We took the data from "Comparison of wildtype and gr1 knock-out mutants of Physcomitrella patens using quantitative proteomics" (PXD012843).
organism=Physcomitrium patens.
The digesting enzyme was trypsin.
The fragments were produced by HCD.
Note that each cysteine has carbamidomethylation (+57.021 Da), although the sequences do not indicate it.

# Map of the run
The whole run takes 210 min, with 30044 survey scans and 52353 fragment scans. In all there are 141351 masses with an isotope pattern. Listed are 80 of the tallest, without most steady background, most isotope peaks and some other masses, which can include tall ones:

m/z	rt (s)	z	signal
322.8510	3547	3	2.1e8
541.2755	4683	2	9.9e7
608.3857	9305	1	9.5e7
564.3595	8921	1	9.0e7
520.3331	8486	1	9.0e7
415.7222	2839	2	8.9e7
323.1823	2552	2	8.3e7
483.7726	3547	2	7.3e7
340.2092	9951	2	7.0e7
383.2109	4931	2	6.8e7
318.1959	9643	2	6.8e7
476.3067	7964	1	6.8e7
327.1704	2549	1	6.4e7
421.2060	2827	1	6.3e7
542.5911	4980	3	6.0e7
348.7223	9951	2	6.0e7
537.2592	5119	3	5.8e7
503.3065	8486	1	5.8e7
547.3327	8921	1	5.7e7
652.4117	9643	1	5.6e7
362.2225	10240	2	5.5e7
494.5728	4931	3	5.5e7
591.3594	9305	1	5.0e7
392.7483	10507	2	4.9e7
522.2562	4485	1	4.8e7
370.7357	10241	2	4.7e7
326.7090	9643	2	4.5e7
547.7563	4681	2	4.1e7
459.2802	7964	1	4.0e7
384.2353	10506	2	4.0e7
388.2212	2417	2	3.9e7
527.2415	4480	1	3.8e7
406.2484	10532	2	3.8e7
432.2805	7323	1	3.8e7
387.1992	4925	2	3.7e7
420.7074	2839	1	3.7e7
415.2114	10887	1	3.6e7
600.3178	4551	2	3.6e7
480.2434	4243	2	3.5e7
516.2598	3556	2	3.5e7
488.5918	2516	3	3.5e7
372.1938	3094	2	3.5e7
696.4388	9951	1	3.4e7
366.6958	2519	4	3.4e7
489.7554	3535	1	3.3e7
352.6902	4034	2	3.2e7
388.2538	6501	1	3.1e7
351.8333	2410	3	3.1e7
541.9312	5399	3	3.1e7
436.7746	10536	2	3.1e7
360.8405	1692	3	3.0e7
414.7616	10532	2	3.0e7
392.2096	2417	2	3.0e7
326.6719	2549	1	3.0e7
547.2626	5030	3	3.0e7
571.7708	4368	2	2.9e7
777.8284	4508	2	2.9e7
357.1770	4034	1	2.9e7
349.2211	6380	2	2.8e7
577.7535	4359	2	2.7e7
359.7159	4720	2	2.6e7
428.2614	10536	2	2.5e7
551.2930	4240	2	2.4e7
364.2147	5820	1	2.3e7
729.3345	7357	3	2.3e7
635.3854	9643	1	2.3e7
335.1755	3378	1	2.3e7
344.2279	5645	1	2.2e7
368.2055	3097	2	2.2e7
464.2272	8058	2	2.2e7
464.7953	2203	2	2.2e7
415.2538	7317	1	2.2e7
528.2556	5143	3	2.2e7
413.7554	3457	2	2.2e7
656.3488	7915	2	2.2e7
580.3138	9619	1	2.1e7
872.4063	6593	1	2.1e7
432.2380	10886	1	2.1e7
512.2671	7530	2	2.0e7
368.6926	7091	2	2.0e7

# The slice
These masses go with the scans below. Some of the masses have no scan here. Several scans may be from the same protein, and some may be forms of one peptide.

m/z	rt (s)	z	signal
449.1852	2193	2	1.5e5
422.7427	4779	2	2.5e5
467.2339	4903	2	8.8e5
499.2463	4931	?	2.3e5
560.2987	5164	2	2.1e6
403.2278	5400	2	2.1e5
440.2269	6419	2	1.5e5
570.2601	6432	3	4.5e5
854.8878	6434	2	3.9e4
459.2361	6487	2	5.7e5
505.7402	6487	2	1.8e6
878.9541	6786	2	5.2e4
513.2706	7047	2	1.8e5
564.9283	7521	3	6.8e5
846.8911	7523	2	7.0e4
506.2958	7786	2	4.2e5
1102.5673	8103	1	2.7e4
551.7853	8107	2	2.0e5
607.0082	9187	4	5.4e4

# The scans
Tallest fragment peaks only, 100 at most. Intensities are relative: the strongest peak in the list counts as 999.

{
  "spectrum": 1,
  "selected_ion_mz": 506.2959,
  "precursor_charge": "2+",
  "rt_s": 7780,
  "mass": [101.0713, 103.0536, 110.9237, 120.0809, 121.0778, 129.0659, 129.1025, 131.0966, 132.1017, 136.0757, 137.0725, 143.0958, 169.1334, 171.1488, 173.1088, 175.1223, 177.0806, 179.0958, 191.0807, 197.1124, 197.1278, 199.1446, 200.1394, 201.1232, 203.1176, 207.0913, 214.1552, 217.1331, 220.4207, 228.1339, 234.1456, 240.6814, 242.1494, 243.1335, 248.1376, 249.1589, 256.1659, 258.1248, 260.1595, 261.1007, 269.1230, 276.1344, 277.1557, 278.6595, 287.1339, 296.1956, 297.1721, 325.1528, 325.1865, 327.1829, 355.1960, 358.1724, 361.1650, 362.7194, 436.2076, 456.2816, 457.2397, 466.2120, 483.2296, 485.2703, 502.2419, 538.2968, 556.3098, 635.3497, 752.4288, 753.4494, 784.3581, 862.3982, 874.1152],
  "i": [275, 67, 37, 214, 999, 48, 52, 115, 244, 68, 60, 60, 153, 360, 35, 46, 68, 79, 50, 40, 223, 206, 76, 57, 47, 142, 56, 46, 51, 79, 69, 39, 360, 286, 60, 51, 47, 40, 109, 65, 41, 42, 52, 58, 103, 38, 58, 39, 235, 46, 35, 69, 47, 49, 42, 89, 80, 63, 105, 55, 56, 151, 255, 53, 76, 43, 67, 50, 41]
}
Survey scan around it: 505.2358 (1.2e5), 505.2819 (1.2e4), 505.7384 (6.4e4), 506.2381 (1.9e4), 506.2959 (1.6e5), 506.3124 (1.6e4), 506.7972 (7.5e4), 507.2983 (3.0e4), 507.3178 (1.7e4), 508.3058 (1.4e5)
Top hit: VVGTQAPVQL
Probability: 99%
Runners-up: nothing close
Ion assignments:
171.1488: a2
242.1494: y2-H2O
243.1335: y2-NH3
101.0713: immonium Q
556.3098: b6
132.1017: y1
325.1865: int. PVQ
199.1446: b2
538.2968: b6-H2O
260.1595: y2
287.1339: int. GTQ
456.2816: y4
752.4288: b8
358.1724: int. GTQA
485.2703: b5
635.3497: b7-H2O
256.1659: b3
269.1230: int. GTQ-H2O

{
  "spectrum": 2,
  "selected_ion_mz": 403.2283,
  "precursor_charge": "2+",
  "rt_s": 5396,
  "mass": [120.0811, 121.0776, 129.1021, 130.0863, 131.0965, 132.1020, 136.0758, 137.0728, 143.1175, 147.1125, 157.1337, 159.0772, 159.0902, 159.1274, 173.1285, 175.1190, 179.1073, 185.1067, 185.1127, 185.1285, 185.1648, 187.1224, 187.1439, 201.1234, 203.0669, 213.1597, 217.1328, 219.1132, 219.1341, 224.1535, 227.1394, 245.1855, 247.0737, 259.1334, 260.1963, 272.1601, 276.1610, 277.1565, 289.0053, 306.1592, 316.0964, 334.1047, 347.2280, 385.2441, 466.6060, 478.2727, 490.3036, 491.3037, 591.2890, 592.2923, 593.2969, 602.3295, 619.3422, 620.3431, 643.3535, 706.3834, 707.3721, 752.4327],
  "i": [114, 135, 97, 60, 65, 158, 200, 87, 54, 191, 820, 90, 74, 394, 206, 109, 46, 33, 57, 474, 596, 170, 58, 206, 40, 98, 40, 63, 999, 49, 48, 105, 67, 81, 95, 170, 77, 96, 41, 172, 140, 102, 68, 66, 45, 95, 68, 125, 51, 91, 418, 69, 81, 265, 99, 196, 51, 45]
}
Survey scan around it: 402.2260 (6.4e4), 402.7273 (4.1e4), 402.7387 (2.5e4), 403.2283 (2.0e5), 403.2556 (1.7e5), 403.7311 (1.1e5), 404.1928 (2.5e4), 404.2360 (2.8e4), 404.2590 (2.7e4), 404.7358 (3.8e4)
Top hit: VIDMSLK
Probability: 99%
Runners-up: nothing close
Ion assignments:
185.1648: a2
593.2969: y5
706.3834: y6
147.1125: y1
316.0964: int. DMS-H2O
334.1047: int. DMS
213.1597: b2
129.1021: y1-H2O
260.1963: y2
478.2727: y4
347.2280: y3
130.0863: y1-NH3

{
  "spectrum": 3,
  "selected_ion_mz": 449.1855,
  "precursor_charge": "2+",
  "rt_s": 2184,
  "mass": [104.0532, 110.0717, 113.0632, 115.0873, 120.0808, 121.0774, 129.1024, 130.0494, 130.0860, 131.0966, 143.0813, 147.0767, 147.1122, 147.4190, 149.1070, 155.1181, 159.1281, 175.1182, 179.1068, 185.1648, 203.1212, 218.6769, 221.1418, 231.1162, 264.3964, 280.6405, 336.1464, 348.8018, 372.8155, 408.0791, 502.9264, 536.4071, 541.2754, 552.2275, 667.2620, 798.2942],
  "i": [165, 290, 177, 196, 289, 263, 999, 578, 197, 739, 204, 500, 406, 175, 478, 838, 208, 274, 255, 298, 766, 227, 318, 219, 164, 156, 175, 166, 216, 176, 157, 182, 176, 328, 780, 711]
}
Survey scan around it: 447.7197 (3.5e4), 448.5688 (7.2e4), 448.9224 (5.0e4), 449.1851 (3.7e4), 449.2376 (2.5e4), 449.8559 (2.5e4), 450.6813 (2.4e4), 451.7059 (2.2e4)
Top hit: VMDNCMK
Probability: 90%
Runners-up: nothing close
Ion assignments:
129.1024: y1-H2O
203.1212: a2
798.2942: y6
147.1122: y1
552.2275: y4
231.1162: b2
130.0860: y1-NH3
104.0532: immonium M

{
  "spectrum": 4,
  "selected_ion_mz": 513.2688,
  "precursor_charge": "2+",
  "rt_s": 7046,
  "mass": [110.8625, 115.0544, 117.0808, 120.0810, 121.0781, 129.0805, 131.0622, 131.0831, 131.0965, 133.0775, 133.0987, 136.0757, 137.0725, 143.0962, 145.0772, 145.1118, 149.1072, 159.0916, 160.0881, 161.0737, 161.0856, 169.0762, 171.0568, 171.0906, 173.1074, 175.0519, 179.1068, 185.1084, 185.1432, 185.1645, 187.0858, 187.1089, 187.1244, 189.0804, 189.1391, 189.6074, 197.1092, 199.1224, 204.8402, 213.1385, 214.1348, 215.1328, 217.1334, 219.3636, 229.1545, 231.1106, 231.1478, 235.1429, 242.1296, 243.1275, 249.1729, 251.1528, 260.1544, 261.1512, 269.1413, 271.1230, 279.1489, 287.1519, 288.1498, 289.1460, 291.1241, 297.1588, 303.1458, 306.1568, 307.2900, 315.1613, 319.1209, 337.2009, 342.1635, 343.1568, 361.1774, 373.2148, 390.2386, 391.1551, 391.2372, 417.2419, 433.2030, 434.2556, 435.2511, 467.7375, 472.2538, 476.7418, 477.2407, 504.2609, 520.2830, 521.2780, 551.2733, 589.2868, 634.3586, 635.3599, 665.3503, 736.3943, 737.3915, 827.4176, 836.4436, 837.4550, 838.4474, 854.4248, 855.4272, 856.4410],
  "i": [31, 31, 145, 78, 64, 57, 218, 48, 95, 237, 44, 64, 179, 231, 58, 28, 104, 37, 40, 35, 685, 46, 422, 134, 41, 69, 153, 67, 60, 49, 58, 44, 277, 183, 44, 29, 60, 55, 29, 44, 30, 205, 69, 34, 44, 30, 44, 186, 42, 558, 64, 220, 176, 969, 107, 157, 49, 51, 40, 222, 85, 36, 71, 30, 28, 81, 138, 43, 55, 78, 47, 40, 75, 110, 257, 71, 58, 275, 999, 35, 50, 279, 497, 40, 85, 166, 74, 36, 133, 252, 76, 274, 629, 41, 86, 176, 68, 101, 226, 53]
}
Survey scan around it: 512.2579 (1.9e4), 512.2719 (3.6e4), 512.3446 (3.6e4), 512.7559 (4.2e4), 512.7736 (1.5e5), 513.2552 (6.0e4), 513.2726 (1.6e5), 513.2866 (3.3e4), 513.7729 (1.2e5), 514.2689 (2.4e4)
Top hit: not identified

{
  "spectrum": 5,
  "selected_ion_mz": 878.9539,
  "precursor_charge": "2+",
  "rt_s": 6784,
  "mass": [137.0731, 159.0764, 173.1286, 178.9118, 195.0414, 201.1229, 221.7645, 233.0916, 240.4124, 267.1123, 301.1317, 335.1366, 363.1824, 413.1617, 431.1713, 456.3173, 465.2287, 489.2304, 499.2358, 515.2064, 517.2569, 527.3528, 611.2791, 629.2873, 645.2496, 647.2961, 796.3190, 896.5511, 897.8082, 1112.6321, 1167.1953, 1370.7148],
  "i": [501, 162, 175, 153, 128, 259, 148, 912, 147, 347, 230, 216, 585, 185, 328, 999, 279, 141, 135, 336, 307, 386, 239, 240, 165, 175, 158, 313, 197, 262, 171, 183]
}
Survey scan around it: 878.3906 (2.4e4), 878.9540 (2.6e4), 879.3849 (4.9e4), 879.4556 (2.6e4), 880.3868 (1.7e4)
Top hit: VTGEEEDTGAQIAPIVK
Probability: 90%
Runners-up: nothing close
Ion assignments:
456.3173: y4
527.3528: y5
896.5511: y9
1112.6321: y11
201.1229: b2
1370.7148: y13
173.1286: a2

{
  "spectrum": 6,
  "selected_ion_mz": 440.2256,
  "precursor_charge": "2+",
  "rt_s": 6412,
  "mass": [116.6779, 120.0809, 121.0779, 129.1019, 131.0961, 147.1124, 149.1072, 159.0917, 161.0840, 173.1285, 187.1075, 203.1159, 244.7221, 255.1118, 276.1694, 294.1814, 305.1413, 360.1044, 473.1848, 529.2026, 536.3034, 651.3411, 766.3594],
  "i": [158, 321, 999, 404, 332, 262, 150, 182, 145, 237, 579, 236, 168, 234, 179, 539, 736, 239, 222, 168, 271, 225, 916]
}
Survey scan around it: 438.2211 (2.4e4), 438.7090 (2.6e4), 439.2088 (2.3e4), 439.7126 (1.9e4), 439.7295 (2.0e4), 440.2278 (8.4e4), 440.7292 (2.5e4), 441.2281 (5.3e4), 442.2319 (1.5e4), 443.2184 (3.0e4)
Top hit: IDDELFK
Probability: 99%
Runners-up: nothing close
Ion assignments:
766.3594: y6
294.1814: y2
129.1019: y1-H2O
120.0809: immonium F
536.3034: y4
147.1124: y1
360.1044: int. DDE
651.3411: y5
473.1848: b4
276.1694: y2-H2O

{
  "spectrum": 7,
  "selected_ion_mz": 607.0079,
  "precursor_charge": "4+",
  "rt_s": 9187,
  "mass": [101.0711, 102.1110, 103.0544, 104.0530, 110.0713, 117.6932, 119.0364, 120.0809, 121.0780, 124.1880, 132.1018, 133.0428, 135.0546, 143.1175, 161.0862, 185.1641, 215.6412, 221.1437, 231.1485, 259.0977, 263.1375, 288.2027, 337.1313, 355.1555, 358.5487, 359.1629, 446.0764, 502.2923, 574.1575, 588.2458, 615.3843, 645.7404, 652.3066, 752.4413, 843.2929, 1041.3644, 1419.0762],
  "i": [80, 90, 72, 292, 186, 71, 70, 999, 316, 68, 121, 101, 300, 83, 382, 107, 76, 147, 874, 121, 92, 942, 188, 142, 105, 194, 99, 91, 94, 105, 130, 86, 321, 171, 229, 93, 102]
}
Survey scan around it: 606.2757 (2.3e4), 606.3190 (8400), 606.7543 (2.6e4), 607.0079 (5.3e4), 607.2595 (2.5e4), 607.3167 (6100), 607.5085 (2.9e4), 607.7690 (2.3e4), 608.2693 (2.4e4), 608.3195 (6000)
Top hit: NEHMSEDMFCDEFHLVDLR selected as M+1
Probability: 90%
Runners-up: nothing close
Ion assignments:
120.0809: immonium F
288.2027: y2
652.3066: y10^2
104.0530: immonium M
843.2929: b7
110.0713: immonium H
752.4413: y6
615.3843: y5
133.0428: immonium C(cam)
502.2923: y4

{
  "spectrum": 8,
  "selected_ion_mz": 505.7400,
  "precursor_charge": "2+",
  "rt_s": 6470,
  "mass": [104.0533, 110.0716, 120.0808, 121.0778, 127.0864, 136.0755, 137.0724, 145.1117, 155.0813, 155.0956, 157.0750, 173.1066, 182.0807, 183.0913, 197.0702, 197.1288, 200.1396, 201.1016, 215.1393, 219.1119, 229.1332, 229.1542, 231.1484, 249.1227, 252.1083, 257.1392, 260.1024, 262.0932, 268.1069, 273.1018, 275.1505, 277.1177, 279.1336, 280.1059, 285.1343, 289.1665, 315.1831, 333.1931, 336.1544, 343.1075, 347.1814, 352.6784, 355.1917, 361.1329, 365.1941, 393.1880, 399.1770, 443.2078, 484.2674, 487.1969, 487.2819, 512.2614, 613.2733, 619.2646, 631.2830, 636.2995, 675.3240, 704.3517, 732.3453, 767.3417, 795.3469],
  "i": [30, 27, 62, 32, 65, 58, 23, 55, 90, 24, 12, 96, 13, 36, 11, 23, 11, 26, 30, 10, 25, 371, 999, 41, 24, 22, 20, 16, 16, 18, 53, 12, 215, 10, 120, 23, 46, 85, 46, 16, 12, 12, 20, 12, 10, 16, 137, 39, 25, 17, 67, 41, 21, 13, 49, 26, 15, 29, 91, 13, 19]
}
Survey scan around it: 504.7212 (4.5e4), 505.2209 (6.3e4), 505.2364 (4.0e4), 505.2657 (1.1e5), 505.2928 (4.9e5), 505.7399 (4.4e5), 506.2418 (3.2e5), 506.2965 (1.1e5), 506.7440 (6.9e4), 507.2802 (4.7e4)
Top hit: FHNIYGPY
Probability: 99%
Runners-up: nothing close
Ion assignments:
279.1336: y2
399.1770: b3
285.1343: b2
732.3453: b6
120.0808: immonium F
136.0755: immonium Y
336.1544: y3
512.2614: b4
704.3517: a6
110.0716: immonium H
484.2674: a4
257.1392: a2
675.3240: b5
182.0807: y1
365.1941: int. HNI

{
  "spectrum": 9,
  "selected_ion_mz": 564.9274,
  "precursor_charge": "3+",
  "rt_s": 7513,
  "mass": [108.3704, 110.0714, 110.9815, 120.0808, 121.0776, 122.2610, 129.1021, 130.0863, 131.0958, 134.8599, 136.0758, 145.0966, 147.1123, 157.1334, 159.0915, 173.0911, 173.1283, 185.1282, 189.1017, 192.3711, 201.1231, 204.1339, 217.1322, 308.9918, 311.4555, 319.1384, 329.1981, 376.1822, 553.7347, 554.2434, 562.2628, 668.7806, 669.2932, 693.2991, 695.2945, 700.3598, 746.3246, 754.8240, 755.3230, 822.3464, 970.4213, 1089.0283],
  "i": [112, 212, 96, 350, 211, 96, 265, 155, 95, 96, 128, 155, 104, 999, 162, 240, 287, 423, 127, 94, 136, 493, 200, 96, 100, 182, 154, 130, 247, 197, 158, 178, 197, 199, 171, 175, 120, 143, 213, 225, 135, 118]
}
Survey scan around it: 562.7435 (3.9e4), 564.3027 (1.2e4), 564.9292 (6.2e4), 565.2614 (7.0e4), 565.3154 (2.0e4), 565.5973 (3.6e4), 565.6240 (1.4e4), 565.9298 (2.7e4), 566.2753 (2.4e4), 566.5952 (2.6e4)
Top hit: ALTATEHFEMWGDGK
Probability: 99%
Runners-up: nothing close
Ion assignments:
157.1334: a2
204.1339: y2
185.1282: b2
120.0808: immonium F
129.1021: y1-H2O
553.7347: y9^2
173.0911: int. TA
822.3464: y7
755.3230: y13^2 M+1
110.0714: immonium H
693.2991: y6
668.7806: y11^2
695.2945: y12-H2O^2
159.0915: immonium W
562.2628: y5
130.0863: y1-NH3
145.0966: int. TA-CO
754.8240: y13^2
376.1822: y4
147.1123: y1

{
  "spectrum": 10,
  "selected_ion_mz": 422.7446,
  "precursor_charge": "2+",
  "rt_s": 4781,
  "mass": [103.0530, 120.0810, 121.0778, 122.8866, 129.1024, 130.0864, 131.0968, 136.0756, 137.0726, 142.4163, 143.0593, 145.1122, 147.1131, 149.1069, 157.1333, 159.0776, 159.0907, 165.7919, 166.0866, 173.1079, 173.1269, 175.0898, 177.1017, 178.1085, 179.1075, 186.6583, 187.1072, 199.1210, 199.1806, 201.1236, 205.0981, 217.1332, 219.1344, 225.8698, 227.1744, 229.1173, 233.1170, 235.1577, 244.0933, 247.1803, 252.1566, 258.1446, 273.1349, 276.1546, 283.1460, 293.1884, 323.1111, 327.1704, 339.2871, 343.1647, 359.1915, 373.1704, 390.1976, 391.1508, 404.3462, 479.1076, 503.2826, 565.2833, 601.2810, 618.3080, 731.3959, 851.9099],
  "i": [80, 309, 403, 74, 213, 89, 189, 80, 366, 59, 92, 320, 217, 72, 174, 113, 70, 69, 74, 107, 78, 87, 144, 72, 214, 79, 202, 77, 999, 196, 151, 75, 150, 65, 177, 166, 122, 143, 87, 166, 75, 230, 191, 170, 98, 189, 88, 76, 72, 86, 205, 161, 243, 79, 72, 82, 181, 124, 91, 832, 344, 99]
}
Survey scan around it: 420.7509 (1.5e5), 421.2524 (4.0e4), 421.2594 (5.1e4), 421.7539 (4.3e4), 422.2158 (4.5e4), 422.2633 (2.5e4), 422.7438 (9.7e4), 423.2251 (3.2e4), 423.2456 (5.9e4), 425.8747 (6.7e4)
Top hit: LLDINEK
Probability: 98%
Runners-up: nothing close
Ion assignments:
199.1806: a2
618.3080: y5
731.3959: y6
390.1976: y3
258.1446: y2-H2O
147.1131: y1
129.1024: y1-H2O
503.2826: y4
227.1744: b2
276.1546: y2
373.1704: y3-NH3
601.2810: y5-NH3
130.0864: y1-NH3

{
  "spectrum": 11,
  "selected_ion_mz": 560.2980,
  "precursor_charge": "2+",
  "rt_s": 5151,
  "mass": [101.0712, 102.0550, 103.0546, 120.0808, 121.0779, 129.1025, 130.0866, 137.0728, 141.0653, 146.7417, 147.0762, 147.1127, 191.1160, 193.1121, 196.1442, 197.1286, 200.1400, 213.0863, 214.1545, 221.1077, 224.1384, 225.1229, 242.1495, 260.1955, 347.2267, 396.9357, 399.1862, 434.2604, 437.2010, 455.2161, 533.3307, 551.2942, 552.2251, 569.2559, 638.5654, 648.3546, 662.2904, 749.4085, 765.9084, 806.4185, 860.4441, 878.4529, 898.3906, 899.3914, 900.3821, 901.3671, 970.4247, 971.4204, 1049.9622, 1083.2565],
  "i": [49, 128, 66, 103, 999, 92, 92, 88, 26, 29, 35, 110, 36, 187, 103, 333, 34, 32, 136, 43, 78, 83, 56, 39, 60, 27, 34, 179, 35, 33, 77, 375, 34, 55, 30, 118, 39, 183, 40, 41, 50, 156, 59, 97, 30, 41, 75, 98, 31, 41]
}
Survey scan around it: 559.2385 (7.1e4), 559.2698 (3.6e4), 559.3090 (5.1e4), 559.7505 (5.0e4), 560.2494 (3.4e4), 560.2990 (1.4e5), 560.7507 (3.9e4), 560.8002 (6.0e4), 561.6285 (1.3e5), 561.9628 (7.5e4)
Top hit: QLETDVSSLK
Probability: 99%
Runners-up: nothing close
Ion assignments:
551.2942: prec-H2O^2
749.4085: y7
434.2604: y4
878.4529: y8
214.1545: a2
102.0550: immonium E
648.3546: y6
147.1127: y1
130.0866: y1-NH3
129.1025: y1-H2O
225.1229: b2-NH3
224.1384: b2-H2O
533.3307: y5
347.2267: y3
242.1495: b2
569.2559: b5-H2O
860.4441: y8-H2O
101.0712: a1
260.1955: y2
455.2161: b4-NH3

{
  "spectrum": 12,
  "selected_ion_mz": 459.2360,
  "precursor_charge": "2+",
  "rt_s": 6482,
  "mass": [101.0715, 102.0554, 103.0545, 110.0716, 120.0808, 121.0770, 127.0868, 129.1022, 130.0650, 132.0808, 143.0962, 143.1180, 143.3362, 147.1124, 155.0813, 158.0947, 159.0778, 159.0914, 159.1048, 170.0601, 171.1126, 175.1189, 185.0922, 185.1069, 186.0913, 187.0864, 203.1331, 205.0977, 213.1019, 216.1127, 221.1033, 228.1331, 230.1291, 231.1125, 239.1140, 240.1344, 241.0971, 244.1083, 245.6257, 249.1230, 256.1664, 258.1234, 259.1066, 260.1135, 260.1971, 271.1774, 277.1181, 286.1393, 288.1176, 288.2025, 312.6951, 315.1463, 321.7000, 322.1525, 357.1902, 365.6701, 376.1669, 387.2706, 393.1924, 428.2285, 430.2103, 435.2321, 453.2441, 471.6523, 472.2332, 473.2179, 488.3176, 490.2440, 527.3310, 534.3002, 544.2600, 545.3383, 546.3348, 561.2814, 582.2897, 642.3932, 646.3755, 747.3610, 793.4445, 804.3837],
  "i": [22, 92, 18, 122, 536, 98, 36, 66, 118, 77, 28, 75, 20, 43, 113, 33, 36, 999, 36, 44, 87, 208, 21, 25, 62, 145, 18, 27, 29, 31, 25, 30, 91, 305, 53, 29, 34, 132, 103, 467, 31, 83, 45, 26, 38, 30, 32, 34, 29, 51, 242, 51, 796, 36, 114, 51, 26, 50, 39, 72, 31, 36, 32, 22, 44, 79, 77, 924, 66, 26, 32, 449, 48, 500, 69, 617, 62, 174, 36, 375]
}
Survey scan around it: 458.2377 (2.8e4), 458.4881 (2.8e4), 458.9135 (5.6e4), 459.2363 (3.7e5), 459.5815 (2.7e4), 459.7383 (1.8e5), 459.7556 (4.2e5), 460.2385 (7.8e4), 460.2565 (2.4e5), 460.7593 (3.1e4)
Top hit: LGWAPSMR
Probability: 99%
Runners-up: nothing close
Ion assignments:
159.0914: immonium W
490.2440: y4
561.2814: y5
804.3837: y7
175.1189: y1
747.3610: y6
357.1902: b3
245.6257: y4^2
171.1126: b2
473.2179: y4-NH3
143.1180: a2
428.2285: b4
365.6701: y6-NH3^2
315.1463: int. GWA
472.2332: y4-H2O
393.1924: y3
158.0947: y1-NH3
544.2600: y5-NH3
376.1669: y3-NH3
Probably mixed in: EFPGTVLR (2+, m/z 459.76): b2 277.1181, y2 288.2025, y3 387.2706, y4 488.3176, y5 545.3383, y6 642.3932

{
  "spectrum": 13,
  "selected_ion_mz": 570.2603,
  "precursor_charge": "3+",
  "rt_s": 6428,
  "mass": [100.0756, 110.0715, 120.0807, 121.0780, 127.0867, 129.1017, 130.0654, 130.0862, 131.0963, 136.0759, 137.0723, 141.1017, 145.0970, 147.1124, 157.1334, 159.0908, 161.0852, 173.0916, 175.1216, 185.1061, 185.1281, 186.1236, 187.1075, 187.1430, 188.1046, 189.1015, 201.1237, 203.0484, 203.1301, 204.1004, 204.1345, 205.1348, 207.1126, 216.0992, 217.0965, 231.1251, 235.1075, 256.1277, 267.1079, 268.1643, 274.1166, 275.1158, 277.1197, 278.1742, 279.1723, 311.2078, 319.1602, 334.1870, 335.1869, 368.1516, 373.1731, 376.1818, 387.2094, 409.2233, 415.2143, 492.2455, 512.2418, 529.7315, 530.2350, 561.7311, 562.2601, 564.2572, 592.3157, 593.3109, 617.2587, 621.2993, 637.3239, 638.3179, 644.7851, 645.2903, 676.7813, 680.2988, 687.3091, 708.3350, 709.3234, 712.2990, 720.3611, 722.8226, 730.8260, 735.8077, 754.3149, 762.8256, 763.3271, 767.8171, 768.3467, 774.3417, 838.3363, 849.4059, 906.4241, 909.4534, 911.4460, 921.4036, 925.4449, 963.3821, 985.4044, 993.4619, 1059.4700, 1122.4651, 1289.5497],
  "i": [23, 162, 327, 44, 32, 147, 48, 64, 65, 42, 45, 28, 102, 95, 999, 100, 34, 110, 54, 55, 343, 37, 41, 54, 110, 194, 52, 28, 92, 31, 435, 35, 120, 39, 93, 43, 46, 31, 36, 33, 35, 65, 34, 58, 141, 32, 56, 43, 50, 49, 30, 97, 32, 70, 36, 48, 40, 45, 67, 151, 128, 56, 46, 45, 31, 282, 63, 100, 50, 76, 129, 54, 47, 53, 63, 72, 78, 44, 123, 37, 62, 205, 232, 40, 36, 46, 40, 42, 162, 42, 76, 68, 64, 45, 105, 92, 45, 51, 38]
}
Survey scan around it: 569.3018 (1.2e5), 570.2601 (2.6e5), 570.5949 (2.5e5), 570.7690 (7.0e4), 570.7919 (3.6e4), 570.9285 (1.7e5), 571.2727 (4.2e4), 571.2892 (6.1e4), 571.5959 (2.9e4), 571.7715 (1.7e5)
Against scan 9, the neutral mass is about 16.00 Da heavier. Recurring here: that scan's b2, y1, y2, y4 and y5. Moved by the same mass, divided by the ion's charge: scan 9's y7 to 838.3363, y9^2 to 561.7311, y11^2 to 676.7813, y13^2 to 762.8256.
Top hit: ALTATEHFEM(+15.99)WGDGK
Probability: 99%
Runners-up: nothing close
Ion assignments:
157.1334: a2
204.1345: y2
185.1281: b2
120.0807: immonium F
763.3271: y13^2 M+1
762.8256: y13^2
110.0715: immonium H
561.7311: y9^2
129.1017: y1-H2O
676.7813: y11^2
562.2601: y5
730.8260: y13-CH4SO^2
173.0916: int. TA
985.4044: y8
145.0970: int. TA-CO
159.0908: immonium W
376.1818: y4
147.1124: y1
645.2903: y11-CH4SO^2 M+1
712.2990: y12^2
921.4036: y8-CH4SO
130.0862: y1-NH3
754.3149: y13-NH3^2
319.1602: y3
564.2572: prec-H2O^3
680.2988: y12-CH4SO^2
1122.4651: y9
644.7851: y11-CH4SO^2
774.3417: y7-CH4SO
187.1075: y2-NH3
838.3363: y7
186.1236: y2-H2O
267.1079: int. EH
277.1197: int. FE
268.1643: b3-H2O

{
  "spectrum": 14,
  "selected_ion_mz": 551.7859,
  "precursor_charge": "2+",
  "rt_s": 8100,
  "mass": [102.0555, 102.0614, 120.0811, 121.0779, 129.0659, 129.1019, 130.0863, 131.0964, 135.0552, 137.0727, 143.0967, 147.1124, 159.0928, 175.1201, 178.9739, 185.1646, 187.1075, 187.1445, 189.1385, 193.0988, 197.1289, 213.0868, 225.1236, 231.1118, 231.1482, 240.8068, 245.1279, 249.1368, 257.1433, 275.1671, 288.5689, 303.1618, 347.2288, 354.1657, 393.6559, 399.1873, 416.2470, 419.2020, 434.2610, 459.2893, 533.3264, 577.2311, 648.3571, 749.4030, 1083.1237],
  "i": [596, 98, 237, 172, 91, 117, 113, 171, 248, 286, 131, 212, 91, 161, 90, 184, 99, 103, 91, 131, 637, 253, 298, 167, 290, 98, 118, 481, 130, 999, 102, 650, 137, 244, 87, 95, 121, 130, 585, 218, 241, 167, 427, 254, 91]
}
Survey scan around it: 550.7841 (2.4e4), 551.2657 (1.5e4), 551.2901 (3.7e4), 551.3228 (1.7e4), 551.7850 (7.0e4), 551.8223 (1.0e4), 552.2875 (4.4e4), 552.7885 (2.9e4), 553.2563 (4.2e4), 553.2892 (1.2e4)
Against scan 11, the neutral mass is about 17.02 Da lighter. Recurring here: that scan's y1, y3, y4, y5, y6 and y7. Moved by the same mass: that scan's b2 to 225.1236.
Top hit: (-17.03)-QLETDVSSLK
Probability: 99%
Runners-up: nothing close
Ion assignments:
197.1289: a2
102.0555: immonium E
434.2610: y4
648.3571: y6
225.1236: b2
749.4030: y7
354.1657: b3
533.3264: y5
147.1124: y1
347.2288: y3
416.2470: y4-H2O
129.1019: y1-H2O
130.0863: y1-NH3

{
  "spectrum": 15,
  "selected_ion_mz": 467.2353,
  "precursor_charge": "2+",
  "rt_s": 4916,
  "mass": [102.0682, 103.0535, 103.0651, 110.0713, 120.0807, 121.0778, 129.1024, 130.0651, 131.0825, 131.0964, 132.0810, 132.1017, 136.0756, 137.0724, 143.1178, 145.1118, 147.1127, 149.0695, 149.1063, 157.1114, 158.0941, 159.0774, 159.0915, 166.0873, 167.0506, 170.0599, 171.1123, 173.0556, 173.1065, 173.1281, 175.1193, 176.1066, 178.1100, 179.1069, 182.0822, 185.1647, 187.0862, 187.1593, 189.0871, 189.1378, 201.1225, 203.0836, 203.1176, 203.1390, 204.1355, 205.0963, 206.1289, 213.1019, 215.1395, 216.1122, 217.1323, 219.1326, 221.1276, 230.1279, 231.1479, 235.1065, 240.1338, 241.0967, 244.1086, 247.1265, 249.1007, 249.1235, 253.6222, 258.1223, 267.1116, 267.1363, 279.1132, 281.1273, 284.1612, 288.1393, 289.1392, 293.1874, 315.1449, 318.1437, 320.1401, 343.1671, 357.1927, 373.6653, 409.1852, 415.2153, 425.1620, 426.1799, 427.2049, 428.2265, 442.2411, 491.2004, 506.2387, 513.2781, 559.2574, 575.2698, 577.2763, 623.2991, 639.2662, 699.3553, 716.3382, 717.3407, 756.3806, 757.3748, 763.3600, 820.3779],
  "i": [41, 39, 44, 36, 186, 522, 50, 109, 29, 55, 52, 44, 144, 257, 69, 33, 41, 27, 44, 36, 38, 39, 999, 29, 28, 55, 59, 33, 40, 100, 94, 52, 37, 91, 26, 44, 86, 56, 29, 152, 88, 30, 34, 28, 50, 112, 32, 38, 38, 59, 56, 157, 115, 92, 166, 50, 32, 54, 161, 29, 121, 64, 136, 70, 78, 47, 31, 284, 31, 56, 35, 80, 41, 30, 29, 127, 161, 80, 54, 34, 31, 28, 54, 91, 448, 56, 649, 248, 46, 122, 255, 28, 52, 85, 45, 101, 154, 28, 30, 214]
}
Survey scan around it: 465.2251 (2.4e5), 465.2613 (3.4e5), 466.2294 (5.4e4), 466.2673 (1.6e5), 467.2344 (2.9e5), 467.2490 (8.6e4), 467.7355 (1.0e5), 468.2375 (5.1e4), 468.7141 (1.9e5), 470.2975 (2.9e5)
Relative to scan 12, the neutral mass is about 16.00 Da heavier. The peaks in common include that scan's b2, b3, b4 and y1. Shifted by that mass, divided by the ion's charge: that scan's y3 to 409.1852, y4 to 506.2387, y4^2 to 253.6222, y5 to 577.2763, y6 to 763.3600.
Top hit: LGWAPSM(+15.99)R
Probability: 99%
Runners-up: nothing close
Ion assignments:
159.0915: immonium W
506.2387: y4
442.2411: y4-CH4SO
577.2763: y5
513.2781: y5-CH4SO
820.3779: y7
357.1927: b3
756.3806: y7-CH4SO
253.6222: y4^2
175.1193: y1
428.2265: b4
699.3553: y6-CH4SO
373.6653: y6-NH3^2
143.1178: a2
171.1123: b2
409.1852: y3
559.2574: y5-H2O
315.1449: int. GWA
158.0941: y1-NH3
289.1392: y5^2
763.3600: y6

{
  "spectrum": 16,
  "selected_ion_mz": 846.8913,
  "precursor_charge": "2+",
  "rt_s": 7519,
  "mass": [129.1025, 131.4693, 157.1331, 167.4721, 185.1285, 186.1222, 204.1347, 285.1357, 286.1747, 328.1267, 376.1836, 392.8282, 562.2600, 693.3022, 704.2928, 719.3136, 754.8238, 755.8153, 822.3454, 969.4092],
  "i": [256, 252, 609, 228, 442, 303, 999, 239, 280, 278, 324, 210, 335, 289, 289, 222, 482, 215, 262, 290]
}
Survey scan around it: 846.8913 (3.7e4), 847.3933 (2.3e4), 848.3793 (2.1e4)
The same neutral mass as scan 9, at another charge and at about the same time. The peaks in common include scan 9's b2, y2, y4, y5, y6, y7 and y13^2.
Top hit: ALTATEHFEMWGDGK
Probability: 99%
Runners-up: nothing close
Ion assignments:
204.1347: y2
157.1331: a2
754.8238: y13^2
185.1285: b2
562.2600: y5
376.1836: y4
186.1222: y2-H2O
969.4092: y8
693.3022: y6
704.2928: y12^2
286.1747: b3
822.3454: y7
129.1025: y1-H2O
285.1357: int. HF

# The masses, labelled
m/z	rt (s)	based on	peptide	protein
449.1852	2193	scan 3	VMDNCMK	NAD-dependent epimerase/dehydratase domain-containing protein (A9TIB8)
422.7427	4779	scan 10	LLDINEK	Eukaryotic translation initiation factor 3 subunit C (A0A2K1KPT1)
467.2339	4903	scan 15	LGWAPSM(+15.99)R	NAD-dependent epimerase/dehydratase domain-containing protein (A9TIB8)
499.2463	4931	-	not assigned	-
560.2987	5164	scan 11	QLETDVSSLK	NAD-dependent epimerase/dehydratase domain-containing protein (A9TIB8)
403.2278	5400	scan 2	VIDMSLK	Cytochrome P450 (A0A2K1II26)
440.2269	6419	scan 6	IDDELFK	Eukaryotic translation initiation factor 3 subunit C (A0A2K1KPT1)
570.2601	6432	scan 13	ALTATEHFEM(+15.99)WGDGK	NAD-dependent epimerase/dehydratase domain-containing protein (A9TIB8)
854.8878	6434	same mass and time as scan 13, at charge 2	ALTATEHFEM(+15.99)WGDGK	NAD-dependent epimerase/dehydratase domain-containing protein (A9TIB8)
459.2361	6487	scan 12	LGWAPSMR	NAD-dependent epimerase/dehydratase domain-containing protein (A9TIB8)
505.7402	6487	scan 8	FHNIYGPY	NAD-dependent epimerase/dehydratase domain-containing protein (A9TIB8)
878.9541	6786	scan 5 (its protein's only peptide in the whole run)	VTGEEEDTGAQIAPIVK	RanBD1 domain-containing protein (A0A2K1JLW4) (rests on one peptide)
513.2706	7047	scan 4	not assigned	-
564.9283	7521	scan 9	ALTATEHFEMWGDGK	NAD-dependent epimerase/dehydratase domain-containing protein (A9TIB8)
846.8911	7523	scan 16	ALTATEHFEMWGDGK	NAD-dependent epimerase/dehydratase domain-containing protein (A9TIB8)
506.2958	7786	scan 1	VVGTQAPVQL	NAD-dependent epimerase/dehydratase domain-containing protein (A9TIB8)
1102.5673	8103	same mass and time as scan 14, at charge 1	(-17.03)-QLETDVSSLK	NAD-dependent epimerase/dehydratase domain-containing protein (A9TIB8)
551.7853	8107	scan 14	(-17.03)-QLETDVSSLK	NAD-dependent epimerase/dehydratase domain-containing protein (A9TIB8)
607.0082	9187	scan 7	NEHMSEDMFCDEFHLVDLR selected as M+1	NAD-dependent epimerase/dehydratase domain-containing protein (A9TIB8)

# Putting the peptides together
- Scans 1, 3, 7, 8, 9, 11, 12, 13, 14, 15 and 16: 7 peptides of NAD-dependent epimerase/dehydratase domain-containing protein (LOC112276157, A9TIB8). These scans cover residues 60-85, 150-159, 199-206, 224-238, 315-322 and 357-366 of its 376 residues.
- Scans 6 and 10: 2 peptides of Eukaryotic translation initiation factor 3 subunit C (LOC112281649, A0A2K1KPT1). These scans cover residues 365-371 and 668-674 of its 955 residues.